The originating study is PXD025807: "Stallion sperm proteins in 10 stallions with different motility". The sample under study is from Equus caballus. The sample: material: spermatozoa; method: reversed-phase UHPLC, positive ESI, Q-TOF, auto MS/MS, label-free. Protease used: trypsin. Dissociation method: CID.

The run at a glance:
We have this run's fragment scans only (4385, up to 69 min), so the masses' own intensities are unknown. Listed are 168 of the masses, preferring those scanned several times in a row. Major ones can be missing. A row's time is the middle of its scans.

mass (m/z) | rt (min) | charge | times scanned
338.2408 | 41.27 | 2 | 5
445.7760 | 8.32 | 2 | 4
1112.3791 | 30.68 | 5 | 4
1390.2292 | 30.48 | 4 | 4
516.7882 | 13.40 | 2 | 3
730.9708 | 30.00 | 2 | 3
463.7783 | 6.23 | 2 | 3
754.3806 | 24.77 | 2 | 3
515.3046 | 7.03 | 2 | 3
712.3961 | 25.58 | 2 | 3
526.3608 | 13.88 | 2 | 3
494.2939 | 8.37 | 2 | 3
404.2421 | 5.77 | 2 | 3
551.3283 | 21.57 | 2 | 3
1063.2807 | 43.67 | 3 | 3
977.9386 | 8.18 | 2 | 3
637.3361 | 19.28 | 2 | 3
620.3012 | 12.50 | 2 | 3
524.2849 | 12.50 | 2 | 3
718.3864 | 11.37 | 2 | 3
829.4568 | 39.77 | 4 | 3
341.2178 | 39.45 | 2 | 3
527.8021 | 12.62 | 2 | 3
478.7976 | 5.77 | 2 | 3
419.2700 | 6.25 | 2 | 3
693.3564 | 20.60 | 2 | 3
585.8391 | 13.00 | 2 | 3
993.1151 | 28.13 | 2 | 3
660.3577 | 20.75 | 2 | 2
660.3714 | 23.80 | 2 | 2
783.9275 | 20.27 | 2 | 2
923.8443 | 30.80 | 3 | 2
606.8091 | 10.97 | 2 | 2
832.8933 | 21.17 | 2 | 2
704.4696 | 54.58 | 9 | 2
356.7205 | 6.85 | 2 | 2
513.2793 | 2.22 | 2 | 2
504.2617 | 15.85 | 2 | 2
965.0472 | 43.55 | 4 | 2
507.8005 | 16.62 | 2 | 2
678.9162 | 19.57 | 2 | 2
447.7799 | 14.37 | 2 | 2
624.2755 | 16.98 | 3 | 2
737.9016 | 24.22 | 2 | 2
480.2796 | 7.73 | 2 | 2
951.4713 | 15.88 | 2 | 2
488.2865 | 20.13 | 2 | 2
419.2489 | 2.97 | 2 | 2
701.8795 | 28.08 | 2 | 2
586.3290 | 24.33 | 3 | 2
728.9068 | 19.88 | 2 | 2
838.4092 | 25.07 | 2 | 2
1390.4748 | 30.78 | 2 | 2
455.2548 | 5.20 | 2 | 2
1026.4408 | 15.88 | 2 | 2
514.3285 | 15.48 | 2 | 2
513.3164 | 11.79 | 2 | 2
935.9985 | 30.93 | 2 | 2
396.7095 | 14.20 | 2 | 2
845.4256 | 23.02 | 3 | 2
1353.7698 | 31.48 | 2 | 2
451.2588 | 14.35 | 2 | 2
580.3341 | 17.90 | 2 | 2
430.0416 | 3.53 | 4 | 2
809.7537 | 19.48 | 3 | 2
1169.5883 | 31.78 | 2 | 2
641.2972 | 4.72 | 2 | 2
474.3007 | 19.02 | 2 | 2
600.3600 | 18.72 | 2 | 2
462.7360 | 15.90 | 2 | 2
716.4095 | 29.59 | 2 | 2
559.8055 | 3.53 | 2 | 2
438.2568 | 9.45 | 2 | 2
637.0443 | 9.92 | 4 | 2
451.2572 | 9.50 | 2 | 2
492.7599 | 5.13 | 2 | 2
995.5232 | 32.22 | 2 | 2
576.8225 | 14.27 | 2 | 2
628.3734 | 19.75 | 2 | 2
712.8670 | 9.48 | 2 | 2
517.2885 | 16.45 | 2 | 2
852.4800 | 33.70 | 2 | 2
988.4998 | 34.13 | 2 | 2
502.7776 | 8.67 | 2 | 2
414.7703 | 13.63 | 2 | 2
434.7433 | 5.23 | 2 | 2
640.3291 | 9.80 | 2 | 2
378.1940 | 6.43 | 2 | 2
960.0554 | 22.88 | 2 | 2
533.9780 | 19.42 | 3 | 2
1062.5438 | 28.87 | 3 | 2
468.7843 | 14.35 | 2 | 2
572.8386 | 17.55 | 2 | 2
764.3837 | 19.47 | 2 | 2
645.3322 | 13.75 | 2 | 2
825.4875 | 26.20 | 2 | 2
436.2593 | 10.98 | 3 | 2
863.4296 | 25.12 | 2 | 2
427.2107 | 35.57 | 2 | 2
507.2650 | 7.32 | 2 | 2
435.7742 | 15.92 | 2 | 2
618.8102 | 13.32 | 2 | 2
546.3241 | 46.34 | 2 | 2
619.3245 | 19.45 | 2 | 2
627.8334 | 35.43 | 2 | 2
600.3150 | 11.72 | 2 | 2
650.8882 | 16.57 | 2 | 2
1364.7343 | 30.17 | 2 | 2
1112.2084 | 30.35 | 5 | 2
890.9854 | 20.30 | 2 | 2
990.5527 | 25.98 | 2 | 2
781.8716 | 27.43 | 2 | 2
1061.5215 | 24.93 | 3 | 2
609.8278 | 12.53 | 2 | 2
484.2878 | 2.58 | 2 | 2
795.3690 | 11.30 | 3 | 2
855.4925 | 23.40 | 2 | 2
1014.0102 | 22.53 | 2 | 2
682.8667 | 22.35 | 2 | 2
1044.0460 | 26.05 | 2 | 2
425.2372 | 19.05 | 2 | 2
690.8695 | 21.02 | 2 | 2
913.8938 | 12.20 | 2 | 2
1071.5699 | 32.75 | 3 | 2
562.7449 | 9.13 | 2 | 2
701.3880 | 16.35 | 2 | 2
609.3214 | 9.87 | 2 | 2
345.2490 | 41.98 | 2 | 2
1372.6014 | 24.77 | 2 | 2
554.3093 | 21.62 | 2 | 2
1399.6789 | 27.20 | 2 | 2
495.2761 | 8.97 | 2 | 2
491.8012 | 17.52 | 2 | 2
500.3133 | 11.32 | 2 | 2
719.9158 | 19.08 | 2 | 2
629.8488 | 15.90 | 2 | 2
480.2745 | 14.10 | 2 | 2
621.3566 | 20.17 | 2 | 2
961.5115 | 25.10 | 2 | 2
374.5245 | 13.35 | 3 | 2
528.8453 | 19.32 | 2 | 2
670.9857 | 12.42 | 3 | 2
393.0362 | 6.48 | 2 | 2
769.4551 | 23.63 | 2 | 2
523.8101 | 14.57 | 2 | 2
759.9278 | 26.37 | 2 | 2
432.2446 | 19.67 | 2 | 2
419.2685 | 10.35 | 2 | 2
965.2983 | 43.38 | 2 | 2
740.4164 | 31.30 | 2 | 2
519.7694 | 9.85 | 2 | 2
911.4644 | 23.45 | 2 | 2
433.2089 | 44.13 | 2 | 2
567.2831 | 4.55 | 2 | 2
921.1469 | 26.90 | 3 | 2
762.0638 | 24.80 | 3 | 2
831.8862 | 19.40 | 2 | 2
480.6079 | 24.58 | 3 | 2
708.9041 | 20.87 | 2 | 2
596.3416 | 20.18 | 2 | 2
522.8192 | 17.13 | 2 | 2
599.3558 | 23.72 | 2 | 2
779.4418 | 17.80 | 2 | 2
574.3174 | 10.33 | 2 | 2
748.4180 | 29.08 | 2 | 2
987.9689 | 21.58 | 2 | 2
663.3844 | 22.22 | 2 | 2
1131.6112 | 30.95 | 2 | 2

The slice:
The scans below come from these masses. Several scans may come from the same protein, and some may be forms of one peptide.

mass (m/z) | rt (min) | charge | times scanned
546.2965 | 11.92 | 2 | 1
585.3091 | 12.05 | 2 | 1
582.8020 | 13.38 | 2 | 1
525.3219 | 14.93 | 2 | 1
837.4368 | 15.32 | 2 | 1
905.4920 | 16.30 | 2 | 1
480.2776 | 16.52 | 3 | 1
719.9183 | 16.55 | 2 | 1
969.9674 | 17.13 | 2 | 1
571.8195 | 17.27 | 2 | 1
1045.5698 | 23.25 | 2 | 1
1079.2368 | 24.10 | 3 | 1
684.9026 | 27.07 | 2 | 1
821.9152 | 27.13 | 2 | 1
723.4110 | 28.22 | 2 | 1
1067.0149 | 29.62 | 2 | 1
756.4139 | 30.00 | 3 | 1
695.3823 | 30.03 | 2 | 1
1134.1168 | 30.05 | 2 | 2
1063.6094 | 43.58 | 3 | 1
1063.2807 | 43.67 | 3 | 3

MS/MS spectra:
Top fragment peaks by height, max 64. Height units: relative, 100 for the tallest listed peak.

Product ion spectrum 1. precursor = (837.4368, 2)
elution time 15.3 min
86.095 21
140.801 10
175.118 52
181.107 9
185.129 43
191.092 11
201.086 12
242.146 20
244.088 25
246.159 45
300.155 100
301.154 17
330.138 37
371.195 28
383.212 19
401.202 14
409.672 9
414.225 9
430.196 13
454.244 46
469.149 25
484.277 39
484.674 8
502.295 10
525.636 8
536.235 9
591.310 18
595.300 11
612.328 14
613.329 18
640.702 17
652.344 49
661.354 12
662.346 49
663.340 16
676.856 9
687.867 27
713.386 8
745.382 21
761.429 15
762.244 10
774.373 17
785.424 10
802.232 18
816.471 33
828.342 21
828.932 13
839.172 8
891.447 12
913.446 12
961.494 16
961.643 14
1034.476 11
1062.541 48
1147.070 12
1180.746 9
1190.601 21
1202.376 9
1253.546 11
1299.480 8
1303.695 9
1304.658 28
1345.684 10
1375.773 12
What it could be:
- DALALQTAEVAHAHAR: secure, 99%
Fragment assignments: {"immonium L/I": 86.095, "y1": 175.118, "AL internal": 185.129, "AE internal": 201.086, "y2": 246.159, "b3": 300.155, "b4": 371.195, "y3": 383.212, "TAEV internal": 401.202, "y4": 454.244, "b5": 484.277, "y5": 591.310, "b6-NH3": 595.300, "b6": 612.328, "y12++": 652.344, "y6": 662.346, "y13++": 687.867, "b7": 713.386, "y7": 761.429, "parent-NH3++": 828.932, "b9": 913.446, "y9": 961.494, "y10": 1062.541, "y11": 1190.601, "y12": 1303.695}

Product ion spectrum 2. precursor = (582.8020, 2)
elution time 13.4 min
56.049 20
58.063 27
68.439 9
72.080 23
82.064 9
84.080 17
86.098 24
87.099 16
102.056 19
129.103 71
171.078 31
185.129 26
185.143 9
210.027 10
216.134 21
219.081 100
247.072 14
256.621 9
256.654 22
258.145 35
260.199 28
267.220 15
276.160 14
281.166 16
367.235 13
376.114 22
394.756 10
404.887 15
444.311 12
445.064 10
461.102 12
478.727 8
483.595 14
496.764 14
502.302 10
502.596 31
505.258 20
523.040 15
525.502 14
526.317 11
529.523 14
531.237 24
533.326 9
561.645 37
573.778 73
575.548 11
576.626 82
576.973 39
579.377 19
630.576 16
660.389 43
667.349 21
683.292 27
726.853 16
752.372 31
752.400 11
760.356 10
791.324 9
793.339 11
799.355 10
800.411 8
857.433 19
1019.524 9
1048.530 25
What it could be:
- DMEKSEALLK selected as M+1: favoured, 65%
Fragment assignments: {"immonium K-NH3": 84.080, "immonium L/I": 86.098, "immonium E": 102.056, "a2": 219.081, "b2": 247.072, "y2": 260.199, "b3": 376.114, "y4": 444.311, "parent-NH3++": 573.778, "y6": 660.389, "b7": 791.324}

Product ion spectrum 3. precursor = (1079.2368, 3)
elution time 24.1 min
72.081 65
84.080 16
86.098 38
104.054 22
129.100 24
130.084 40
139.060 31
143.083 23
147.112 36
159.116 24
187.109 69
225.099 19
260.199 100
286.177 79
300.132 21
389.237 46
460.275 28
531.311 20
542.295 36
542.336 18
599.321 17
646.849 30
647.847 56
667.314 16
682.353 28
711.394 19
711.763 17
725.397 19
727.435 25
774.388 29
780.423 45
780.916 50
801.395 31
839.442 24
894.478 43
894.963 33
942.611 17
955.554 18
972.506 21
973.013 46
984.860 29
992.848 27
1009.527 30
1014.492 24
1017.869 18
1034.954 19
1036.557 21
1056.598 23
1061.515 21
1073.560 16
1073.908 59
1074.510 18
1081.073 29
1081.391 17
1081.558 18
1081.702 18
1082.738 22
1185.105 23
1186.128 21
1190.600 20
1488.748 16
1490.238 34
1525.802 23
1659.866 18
What it could be:
- SVVLMSHLGRPDGVPMPDKYSLEPVAAELK: probable, 90%
Fragment assignments: {"immonium V": 72.081, "immonium K-NH3": 84.080, "immonium L/I": 86.098, "immonium M": 104.054, "y1-NH3": 130.084, "AA internal": 143.083, "y1": 147.112, "b2": 187.109, "SH internal": 225.099, "y2": 260.199, "b3": 286.177, "y3": 389.237, "y4": 460.275, "y5": 531.311, "b6-H2O": 599.321, "b12++": 646.849, "y7": 727.435, "y14++": 780.423, "y8-NH3": 839.442, "y16++": 894.478, "y18++": 972.506, "y18++ 13C": 973.013, "y10": 1056.598, "parent-NH3+++": 1073.560, "b20-H2O++": 1081.558, "y22++": 1185.105, "b22++": 1190.600, "b28++": 1488.748, "b16-NH3": 1659.866}

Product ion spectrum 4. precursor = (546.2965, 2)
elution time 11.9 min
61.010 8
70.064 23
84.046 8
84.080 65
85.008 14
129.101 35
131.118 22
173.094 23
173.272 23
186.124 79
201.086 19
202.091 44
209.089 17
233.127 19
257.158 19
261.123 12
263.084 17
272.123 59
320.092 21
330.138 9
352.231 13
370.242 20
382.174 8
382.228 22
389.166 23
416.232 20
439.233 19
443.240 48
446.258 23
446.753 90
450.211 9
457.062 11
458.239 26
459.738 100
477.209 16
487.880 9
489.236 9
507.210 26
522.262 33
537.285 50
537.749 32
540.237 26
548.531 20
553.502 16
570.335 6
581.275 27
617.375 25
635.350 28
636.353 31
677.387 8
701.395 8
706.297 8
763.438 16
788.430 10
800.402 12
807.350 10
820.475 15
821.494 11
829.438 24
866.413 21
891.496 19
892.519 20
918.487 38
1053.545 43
What it could be:
- AEAGKIEAFR: secure, 98%
Fragment assignments: {"immonium E-H2O": 84.046, "immonium K-NH3": 84.080, "a2": 173.094, "b2": 201.086, "AGK internal": 257.158, "b3": 272.123, "AGKI internal": 370.242, "y6++": 382.228, "b5-H2O": 439.233, "y8++": 446.258, "y4": 522.262, "parent-H2O++": 537.285, "b6": 570.335, "y5": 635.350, "y6": 763.438, "y7": 820.475, "y8": 891.496}

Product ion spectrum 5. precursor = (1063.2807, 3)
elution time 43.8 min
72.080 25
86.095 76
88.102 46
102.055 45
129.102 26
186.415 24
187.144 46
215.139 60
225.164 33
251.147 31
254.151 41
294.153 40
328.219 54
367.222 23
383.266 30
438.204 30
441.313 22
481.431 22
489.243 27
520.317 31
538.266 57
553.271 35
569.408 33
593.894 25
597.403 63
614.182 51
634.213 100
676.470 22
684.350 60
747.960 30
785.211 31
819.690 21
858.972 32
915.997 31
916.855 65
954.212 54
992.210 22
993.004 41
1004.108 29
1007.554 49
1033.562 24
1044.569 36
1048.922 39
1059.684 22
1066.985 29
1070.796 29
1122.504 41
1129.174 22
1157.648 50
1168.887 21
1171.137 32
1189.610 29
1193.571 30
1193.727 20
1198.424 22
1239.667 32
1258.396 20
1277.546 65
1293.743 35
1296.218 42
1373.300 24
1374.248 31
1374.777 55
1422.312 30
What it could be:
- TLLLGVLHVLDALLVHIEGHLQSLATQQR: probable, 90%
Fragment assignments: {"immonium V": 72.080, "immonium L/I": 86.095, "immonium E": 102.055, "a2": 187.144, "b2": 215.139, "b3": 328.219, "b4": 441.313, "b6": 597.403, "y12++": 684.350, "y15++": 858.972, "b19++": 1004.108, "y18++": 1007.554, "y9": 1044.569, "b10": 1059.684, "b21++": 1129.174, "y21++": 1171.137, "y22++": 1239.667, "y23++": 1296.218, "y25++": 1374.248, "y26-NH3++": 1422.312}

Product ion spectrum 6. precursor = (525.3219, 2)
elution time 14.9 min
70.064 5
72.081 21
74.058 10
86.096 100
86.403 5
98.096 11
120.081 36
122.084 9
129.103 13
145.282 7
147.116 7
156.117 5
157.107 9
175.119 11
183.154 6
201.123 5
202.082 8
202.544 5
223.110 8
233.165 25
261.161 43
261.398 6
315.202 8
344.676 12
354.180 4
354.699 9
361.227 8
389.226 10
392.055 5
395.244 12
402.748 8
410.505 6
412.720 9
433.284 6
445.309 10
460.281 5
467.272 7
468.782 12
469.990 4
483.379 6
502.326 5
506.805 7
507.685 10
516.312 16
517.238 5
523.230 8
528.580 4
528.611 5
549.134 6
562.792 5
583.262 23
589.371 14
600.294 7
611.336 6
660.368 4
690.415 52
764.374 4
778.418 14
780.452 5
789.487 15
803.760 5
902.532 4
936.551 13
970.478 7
What it could be:
- LFVTSGGLKK: secure, 99%
Fragment assignments: {"immonium V": 72.081, "immonium L/I": 86.096, "immonium F": 120.081, "y1-H2O": 129.103, "VT internal": 201.123, "SGG internal": 202.082, "a2": 233.165, "b2": 261.161, "y8++": 395.244, "y4": 445.309, "y9++": 468.782, "y5": 502.326, "parent-H2O++": 516.312, "y6": 589.371, "y7": 690.415, "y8": 789.487, "y9": 936.551}

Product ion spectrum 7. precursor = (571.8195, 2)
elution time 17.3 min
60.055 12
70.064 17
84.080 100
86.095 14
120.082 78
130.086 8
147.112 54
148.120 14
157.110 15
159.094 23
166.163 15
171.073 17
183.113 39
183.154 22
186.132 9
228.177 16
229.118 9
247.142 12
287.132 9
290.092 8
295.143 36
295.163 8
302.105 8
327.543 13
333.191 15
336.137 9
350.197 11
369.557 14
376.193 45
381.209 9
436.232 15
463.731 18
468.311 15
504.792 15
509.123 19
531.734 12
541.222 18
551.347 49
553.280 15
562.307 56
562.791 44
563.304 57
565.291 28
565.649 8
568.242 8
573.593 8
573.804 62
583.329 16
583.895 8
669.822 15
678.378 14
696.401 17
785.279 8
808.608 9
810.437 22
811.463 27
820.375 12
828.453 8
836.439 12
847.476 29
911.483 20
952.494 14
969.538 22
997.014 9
What it could be:
- RLEPSLNWK: probable, 95%
Fragment assignments: {"immonium P": 70.064, "immonium K-NH3": 84.080, "immonium L/I": 86.095, "y1-NH3": 130.086, "y1": 147.112, "immonium W": 159.094, "y2": 333.191, "parent-NH3++": 563.304, "b6": 696.401, "b7": 810.437}

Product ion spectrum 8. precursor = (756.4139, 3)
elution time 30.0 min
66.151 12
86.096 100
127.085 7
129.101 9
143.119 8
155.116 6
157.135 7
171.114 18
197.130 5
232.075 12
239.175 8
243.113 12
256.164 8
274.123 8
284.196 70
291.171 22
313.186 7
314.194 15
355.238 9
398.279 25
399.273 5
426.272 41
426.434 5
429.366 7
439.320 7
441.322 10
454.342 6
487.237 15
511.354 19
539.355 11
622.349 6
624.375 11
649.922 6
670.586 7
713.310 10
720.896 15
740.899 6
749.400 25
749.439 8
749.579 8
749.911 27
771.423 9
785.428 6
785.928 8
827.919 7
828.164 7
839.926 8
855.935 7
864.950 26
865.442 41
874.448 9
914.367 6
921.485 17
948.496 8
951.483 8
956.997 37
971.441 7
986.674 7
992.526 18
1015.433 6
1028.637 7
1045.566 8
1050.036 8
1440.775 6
What it could be:
- GLIAAIC(+57.02)AGPTALLAHEIGFGSK: probable, 90%
Fragment assignments: {"immonium L/I": 86.096, "a2": 143.119, "b2": 171.114, "C(+57.02)A internal": 232.075, "IC(+57.02) internal": 274.123, "b3": 284.196, "y3": 291.171, "b4": 355.238, "a5": 398.279, "b5": 426.272, "b6": 539.355, "y14++": 720.896, "y15-NH3++": 740.899, "y15++": 749.400, "y17-H2O++": 855.935, "y17++": 864.950, "y8": 874.448, "y18++": 921.485, "y19-NH3++": 948.496, "y19++": 956.997, "y20++": 992.526, "y14": 1440.775}

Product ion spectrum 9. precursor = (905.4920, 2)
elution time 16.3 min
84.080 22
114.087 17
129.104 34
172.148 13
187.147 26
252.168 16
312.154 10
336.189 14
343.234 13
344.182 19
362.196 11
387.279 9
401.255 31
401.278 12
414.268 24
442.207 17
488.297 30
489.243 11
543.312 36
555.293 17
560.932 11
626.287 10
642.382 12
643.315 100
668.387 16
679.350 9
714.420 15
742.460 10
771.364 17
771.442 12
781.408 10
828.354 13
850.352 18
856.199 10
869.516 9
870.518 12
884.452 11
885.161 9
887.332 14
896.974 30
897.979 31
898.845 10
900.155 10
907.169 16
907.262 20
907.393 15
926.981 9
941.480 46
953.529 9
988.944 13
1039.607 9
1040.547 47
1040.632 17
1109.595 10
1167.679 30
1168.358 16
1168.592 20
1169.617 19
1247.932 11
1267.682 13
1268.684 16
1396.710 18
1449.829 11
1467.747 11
What it could be:
- TLKAEVQVGLQPGQGER: secure, 99%
Fragment assignments: {"immonium K-NH3": 84.080, "a2": 187.147, "b3": 343.234, "b4": 414.268, "y4": 489.243, "b5": 543.312, "y6-NH3": 626.287, "b6": 642.382, "y6": 643.315, "y7": 771.364, "b8": 869.516, "y8": 884.452, "parent-NH3++": 896.974, "y9": 941.480, "b10": 1039.607, "y10": 1040.547, "b11": 1167.679, "y11": 1168.592, "y12": 1267.682, "y12 13C": 1268.684, "y13": 1396.710, "b14": 1449.829, "y14": 1467.747}

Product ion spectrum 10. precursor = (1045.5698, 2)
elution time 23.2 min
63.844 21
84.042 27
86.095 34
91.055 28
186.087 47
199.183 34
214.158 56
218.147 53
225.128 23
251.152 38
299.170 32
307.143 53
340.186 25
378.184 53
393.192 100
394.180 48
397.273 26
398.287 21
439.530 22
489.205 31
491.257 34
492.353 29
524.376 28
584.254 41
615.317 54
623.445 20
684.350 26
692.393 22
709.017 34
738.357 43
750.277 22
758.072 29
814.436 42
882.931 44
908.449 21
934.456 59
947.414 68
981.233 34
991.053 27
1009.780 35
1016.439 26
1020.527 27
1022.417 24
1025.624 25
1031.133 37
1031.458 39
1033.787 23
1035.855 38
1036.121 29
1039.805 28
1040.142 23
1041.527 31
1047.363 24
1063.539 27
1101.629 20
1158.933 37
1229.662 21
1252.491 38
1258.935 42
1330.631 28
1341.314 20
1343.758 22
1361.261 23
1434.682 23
What it could be:
- LLALVIHPEEEVQIQAC(+57.02)K: probable, 90%
Fragment assignments: {"immonium L/I": 86.095, "a2": 199.183, "y2": 307.143, "y3": 378.184, "b5-H2O": 492.353, "b6": 623.445, "y11": 1330.631, "b12": 1343.758}

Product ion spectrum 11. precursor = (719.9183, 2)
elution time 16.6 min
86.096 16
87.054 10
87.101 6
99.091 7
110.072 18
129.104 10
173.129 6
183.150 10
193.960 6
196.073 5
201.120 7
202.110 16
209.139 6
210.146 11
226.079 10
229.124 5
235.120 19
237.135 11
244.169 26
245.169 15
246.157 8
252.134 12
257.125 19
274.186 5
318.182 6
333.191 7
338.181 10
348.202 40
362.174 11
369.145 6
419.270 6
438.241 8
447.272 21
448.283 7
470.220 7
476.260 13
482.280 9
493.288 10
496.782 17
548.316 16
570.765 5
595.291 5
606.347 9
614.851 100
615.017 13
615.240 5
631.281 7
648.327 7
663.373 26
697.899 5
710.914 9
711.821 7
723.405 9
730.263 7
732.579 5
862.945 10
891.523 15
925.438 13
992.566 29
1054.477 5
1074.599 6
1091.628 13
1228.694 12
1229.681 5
What it could be:
- LPHVTPAQIVHAR: secure, 99%
Fragment assignments: {"immonium L/I": 86.096, "immonium H": 110.072, "a2": 183.150, "HV-CO internal": 209.139, "PH internal": 235.120, "HV internal": 237.135, "y2": 246.157, "HVT internal": 338.181, "b3": 348.202, "b4": 447.272, "y4": 482.280, "y9++": 496.782, "b5": 548.316, "y11-NH3++": 606.347, "y11++": 614.851, "y12++": 663.373, "parent-H2O++": 710.914, "y8": 891.523, "y9": 992.566, "y10-NH3": 1074.599, "y10": 1091.628, "y11": 1228.694}

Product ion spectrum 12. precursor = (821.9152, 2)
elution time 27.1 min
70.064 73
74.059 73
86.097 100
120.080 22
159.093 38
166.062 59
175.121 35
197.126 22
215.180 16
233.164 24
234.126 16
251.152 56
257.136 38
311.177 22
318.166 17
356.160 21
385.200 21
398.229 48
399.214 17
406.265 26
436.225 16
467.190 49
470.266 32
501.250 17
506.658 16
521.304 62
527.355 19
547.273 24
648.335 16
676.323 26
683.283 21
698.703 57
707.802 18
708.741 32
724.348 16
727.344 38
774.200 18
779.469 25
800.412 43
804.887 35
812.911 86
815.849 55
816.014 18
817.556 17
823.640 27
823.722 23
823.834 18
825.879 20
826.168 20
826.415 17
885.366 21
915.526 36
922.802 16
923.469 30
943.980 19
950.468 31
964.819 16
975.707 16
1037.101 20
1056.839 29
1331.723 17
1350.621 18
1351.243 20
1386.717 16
What it could be: no confident match

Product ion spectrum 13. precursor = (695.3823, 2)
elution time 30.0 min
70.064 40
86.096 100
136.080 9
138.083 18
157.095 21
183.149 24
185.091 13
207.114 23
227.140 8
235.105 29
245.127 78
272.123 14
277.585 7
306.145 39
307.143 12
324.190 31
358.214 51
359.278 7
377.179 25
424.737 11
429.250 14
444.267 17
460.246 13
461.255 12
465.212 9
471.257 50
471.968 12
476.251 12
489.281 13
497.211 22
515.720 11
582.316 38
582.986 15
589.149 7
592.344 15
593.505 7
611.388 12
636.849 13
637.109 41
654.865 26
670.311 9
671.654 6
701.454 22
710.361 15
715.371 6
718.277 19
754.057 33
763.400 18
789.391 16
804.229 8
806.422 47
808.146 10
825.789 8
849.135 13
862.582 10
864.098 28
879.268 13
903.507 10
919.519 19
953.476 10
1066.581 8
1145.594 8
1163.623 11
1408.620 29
What it could be:
- (+42.01)-ALPFLPGYSLNR: probable, 90%
Fragment assignments: {"immonium P": 70.064, "immonium L/I": 86.096, "b2": 227.140, "b3": 324.190, "LPF internal": 358.214, "y8++": 460.246, "b4": 471.257, "y4": 489.281, "y10++": 582.316, "y7-NH3": 789.391, "y7": 806.422, "y9": 1066.581, "y10-H2O": 1145.594, "y10": 1163.623}

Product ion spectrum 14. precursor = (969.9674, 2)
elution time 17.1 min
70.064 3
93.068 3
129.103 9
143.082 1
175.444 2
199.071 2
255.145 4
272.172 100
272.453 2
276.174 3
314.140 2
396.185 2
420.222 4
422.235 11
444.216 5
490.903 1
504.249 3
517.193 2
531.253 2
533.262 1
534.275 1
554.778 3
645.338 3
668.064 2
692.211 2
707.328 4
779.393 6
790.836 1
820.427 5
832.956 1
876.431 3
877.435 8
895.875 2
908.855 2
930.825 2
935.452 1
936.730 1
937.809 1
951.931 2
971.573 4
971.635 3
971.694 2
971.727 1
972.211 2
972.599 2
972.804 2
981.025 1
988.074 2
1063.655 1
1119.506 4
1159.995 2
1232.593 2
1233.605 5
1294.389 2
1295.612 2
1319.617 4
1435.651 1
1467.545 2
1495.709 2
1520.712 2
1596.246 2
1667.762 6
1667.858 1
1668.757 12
What it could be:
- FKAGESSLGGEMTISGDPR: secure, 98%
Fragment assignments: {"immonium P": 70.064, "y2-NH3": 255.145, "y2": 272.172, "b2": 276.174, "y4": 444.216, "y5": 531.253, "b5": 533.262, "b7": 707.328, "b8": 820.427, "y8": 876.431, "b9": 877.435, "y11": 1119.506, "y12": 1232.593, "b13": 1295.612, "y13": 1319.617, "b15": 1495.709, "b17": 1667.762, "b17 13C": 1668.757}

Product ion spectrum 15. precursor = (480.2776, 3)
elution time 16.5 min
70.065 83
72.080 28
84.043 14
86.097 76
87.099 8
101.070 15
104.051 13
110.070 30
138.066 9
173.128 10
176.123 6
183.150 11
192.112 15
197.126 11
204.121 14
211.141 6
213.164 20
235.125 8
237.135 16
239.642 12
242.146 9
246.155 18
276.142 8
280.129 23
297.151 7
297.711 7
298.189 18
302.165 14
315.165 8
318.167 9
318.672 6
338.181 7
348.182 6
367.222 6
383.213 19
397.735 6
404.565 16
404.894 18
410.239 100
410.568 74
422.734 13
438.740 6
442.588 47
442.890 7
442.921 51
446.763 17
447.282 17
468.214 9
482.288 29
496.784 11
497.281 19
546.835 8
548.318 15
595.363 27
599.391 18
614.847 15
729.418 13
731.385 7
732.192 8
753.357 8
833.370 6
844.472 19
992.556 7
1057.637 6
The same neutral mass as scan 11, in a different charge state and at about the same time. Shared peaks include that scan's b5, y2, y4, y9, y9++ and y11++.
What it could be:
- LPHVTPAQIVHAR: secure, 99%
Fragment assignments: {"immonium P": 70.065, "immonium V": 72.080, "immonium Q-NH3": 84.043, "immonium L/I": 86.097, "immonium L/I 13C": 87.099, "immonium Q": 101.070, "immonium H": 110.070, "a2": 183.150, "y3++": 192.112, "b2": 211.141, "y2": 246.155, "y5++": 298.189, "HVT internal": 338.181, "y3": 383.213, "y7++": 397.735, "PAQI internal": 410.239, "b8++": 422.734, "y12+++": 442.588, "y12+++ 13C": 442.921, "y4": 482.288, "y9++": 496.784, "b5": 548.318, "y5": 595.363, "y11++": 614.847, "b8": 844.472, "y9": 992.556}

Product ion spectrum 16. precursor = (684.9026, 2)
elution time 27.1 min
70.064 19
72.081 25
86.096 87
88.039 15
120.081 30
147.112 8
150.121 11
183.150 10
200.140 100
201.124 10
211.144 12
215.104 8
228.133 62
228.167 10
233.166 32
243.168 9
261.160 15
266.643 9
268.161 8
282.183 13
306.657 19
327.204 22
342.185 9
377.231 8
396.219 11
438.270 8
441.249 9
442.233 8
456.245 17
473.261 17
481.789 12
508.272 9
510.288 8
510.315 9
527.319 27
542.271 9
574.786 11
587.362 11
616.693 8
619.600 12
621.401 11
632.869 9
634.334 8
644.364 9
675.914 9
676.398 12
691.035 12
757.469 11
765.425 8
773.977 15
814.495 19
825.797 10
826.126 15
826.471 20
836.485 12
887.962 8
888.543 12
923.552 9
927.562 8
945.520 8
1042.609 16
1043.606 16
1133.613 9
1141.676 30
What it could be:
- NIVDLGGLPIMVK: secure, 99%
Fragment assignments: {"immonium P": 70.064, "immonium V": 72.081, "immonium L/I": 86.096, "immonium D": 88.039, "y1": 147.112, "LP-CO internal": 183.150, "a2": 200.140, "LP internal": 211.144, "VD internal": 215.104, "b2": 228.133, "b3": 327.204, "PIM internal": 342.185, "y3": 377.231, "b4": 442.233, "y5": 587.362, "parent-NH3++": 676.398, "y7": 757.469, "b8-NH3": 765.425, "y8": 814.495, "y9": 927.562, "y10": 1042.609, "y10 13C": 1043.606, "y11": 1141.676}

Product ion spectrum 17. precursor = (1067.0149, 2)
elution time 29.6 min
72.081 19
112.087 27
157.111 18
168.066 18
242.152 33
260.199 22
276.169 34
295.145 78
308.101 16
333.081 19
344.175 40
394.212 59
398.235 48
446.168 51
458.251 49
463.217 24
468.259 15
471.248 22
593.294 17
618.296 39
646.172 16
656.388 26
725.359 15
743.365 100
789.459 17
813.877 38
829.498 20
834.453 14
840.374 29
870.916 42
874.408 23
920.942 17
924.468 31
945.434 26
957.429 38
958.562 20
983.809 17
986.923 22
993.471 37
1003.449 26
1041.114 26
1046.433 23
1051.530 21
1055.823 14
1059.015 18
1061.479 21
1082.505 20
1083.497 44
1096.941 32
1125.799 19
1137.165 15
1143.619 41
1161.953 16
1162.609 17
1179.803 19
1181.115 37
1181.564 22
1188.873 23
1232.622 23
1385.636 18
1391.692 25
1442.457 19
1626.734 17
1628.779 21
What it could be:
- FFVLC(+57.02)GDLVHAMPGMPWR: secure, 99%
Fragment assignments: {"immonium V": 72.081, "immonium R-NH3": 112.087, "b2": 295.145, "y2-NH3": 344.175, "b3": 394.212, "LC(+57.02)GD internal": 446.168, "y3": 458.251, "y6": 743.365, "y14++": 813.877, "y7": 874.408, "y8": 945.434, "b9": 1051.530, "y9": 1082.505, "y10": 1181.564, "y14": 1626.734}

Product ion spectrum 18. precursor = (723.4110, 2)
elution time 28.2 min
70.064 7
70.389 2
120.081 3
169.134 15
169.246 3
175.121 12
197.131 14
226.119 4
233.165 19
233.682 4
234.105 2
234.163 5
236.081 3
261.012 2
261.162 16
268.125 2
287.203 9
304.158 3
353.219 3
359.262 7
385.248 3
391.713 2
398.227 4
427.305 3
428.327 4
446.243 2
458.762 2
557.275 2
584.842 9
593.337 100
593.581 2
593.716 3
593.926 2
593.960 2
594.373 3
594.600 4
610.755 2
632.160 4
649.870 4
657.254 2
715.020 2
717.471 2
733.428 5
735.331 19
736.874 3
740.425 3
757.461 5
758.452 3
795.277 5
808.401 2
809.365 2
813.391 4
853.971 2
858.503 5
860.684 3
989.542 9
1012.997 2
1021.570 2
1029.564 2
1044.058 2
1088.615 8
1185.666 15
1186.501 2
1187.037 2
What it could be:
- FLPVMTQVLLER: secure, 99%
Fragment assignments: {"immonium P": 70.064, "immonium F": 120.081, "y1": 175.121, "a2": 233.165, "b2": 261.162, "y2": 304.158, "PVMTQ internal": 557.275, "y10++": 593.337, "y11++": 649.870, "y6-NH3": 740.425, "y6": 757.461, "y7": 858.503, "y8": 989.542, "b9": 1029.564, "y9": 1088.615, "y10": 1185.666}

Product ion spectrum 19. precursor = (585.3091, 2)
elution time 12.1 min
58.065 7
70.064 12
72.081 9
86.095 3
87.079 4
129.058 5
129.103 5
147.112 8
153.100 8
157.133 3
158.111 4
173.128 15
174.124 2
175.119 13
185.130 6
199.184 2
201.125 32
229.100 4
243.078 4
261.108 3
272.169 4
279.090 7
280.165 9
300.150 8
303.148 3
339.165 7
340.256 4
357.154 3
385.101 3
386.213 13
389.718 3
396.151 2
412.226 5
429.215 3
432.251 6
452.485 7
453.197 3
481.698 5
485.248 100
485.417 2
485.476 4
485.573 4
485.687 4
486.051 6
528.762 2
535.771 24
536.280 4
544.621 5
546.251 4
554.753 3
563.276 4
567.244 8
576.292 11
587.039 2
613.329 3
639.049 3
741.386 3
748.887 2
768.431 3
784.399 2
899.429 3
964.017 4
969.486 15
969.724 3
What it could be:
- VTPMQQVNPR: probable, 95%
Fragment assignments: {"immonium P": 70.064, "immonium V": 72.081, "a2": 173.128, "y1": 175.119, "b2": 201.125, "PM internal": 229.100, "y2": 272.169, "b3-H2O": 280.165, "y3": 386.213, "b4": 429.215, "y8++": 485.248, "y9++": 535.771, "parent-H2O++": 576.292, "y6": 741.386, "b7": 784.399, "y8": 969.486}

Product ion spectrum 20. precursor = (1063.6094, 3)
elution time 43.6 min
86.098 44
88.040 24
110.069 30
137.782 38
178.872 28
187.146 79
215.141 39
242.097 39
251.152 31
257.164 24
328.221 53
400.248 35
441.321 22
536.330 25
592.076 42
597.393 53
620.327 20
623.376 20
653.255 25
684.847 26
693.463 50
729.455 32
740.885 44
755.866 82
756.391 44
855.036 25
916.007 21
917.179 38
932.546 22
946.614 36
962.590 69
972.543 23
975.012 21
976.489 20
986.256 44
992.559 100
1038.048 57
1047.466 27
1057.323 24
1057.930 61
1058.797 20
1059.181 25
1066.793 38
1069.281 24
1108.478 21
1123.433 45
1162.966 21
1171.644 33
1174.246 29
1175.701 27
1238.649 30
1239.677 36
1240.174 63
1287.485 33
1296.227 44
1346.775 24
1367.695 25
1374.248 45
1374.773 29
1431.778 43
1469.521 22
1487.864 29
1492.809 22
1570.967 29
What it could be:
- TLLLGVLHVLDALLVHIEGHLQ(+0.98)SLATQQR: outside chance, 20%
- TLLLGVLHVLDALLVHIEGHLQSLATQ(+0.98)QR: outside chance, 20%
- TLLLGVLHVLDALLVHIEGHLQSLATQQ(+0.98)R: outside chance, 15%
Fragment assignments for the first candidate: {"immonium L/I": 86.098, "immonium D": 88.040, "immonium H": 110.069, "a2": 187.146, "b2": 215.141, "b3": 328.221, "b6": 597.393, "y11++": 620.327, "b12++": 623.376, "y12++": 684.847, "y16++": 916.007, "b9": 946.614, "y17++": 972.543, "parent-NH3+++": 1057.930, "y21++": 1171.644, "y22++": 1240.174, "y25++": 1374.773, "y27++": 1487.864, "b15": 1570.967}

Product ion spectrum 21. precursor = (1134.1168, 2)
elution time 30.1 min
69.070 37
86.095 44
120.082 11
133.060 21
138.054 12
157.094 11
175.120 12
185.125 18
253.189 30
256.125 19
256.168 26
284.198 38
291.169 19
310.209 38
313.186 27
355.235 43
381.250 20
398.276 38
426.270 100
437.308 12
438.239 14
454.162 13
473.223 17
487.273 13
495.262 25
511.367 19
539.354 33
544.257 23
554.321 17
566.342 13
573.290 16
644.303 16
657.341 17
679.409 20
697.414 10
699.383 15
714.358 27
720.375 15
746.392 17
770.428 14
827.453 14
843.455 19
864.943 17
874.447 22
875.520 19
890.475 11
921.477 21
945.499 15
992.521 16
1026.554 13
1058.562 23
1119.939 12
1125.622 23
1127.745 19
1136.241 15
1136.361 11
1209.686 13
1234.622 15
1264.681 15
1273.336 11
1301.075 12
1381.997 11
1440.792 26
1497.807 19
The same neutral mass as scan 8, at another charge and at about the same time. The peaks in common include that scan's b5, b6, y3, y8, y14, y17++, y18++ and y20++.
What it could be:
- GLIAAIC(+57.02)AGPTALLAHEIGFGSK: secure, 99%
Fragment assignments: {"immonium L/I": 86.095, "immonium F": 120.082, "IAA internal": 256.168, "b3": 284.198, "y3": 291.169, "b4": 355.235, "a5": 398.276, "b5": 426.270, "y4": 438.239, "y5": 495.262, "b6": 539.354, "b7": 699.383, "b8": 770.428, "b9": 827.453, "y17++": 864.943, "y8": 874.447, "y18++": 921.477, "y20++": 992.521, "y10": 1058.562, "parent-NH3++": 1125.622, "b13": 1209.686, "y14": 1440.792, "y15": 1497.807}

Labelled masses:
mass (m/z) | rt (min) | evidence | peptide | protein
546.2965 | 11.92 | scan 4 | AEAGKIEAFR | PGK2
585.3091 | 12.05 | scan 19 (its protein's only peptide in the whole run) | VTPMQQVNPR | Uncharacterized protein (A0A3Q2H3V5) (rests on one peptide)
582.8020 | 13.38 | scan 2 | DMEKSEALLK selected as M+1 (uncertain) | CCDC105, if the peptide is right
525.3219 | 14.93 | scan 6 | LFVTSGGLKK | SPAG6
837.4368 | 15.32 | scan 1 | DALALQTAEVAHAHAR | CCDC105
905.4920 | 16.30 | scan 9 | TLKAEVQVGLQPGQGER | ARMT1
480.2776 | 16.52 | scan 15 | LPHVTPAQIVHAR | RSPH6A
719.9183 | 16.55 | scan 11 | LPHVTPAQIVHAR | RSPH6A
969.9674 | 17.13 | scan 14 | FKAGESSLGGEMTISGDPR | AKAP3
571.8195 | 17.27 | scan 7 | RLEPSLNWK | ODAD2
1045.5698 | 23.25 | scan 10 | LLALVIHPEEEVQIQAC(+57.02)K | ARMC12
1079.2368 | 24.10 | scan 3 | SVVLMSHLGRPDGVPMPDKYSLEPVAAELK | PGK2
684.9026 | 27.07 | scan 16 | NIVDLGGLPIMVK | ODAD2
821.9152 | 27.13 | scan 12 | unassigned | -
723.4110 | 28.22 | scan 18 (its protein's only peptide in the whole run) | FLPVMTQVLLER | EFCAB2 (rests on one peptide)
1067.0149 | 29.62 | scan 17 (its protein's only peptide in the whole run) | FFVLC(+57.02)GDLVHAMPGMPWR | Serine/threonine-protein phosphatase CPPED1 (A0A3Q2I7F6) (rests on one peptide)
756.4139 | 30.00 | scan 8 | GLIAAIC(+57.02)AGPTALLAHEIGFGSK | PARK7
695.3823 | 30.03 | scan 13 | (+42.01)-ALPFLPGYSLNR | EFHC2
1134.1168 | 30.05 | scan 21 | GLIAAIC(+57.02)AGPTALLAHEIGFGSK | PARK7
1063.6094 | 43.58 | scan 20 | TLLLGVLHVLDALLVHIEGHLQ(+0.98)SLATQQR (only a guess) | Transmembrane protein 89 (A0A9L0SYS4), if the peptide is right
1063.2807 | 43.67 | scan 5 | TLLLGVLHVLDALLVHIEGHLQSLATQQR | Transmembrane protein 89 (A0A9L0SYS4)

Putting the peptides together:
- Scans 3 and 4: 2 peptides of Phosphoglycerate kinase 2 (PGK2, Q8MIF7). These scans cover residues 57-86 and 142-151 of its 417 residues.
- Scans 7 and 16: 2 peptides of Outer dynein arm-docking complex subunit 2 (ODAD2, F6UYH7). These scans cover residues 366-374 and 531-543 of its 1045 residues.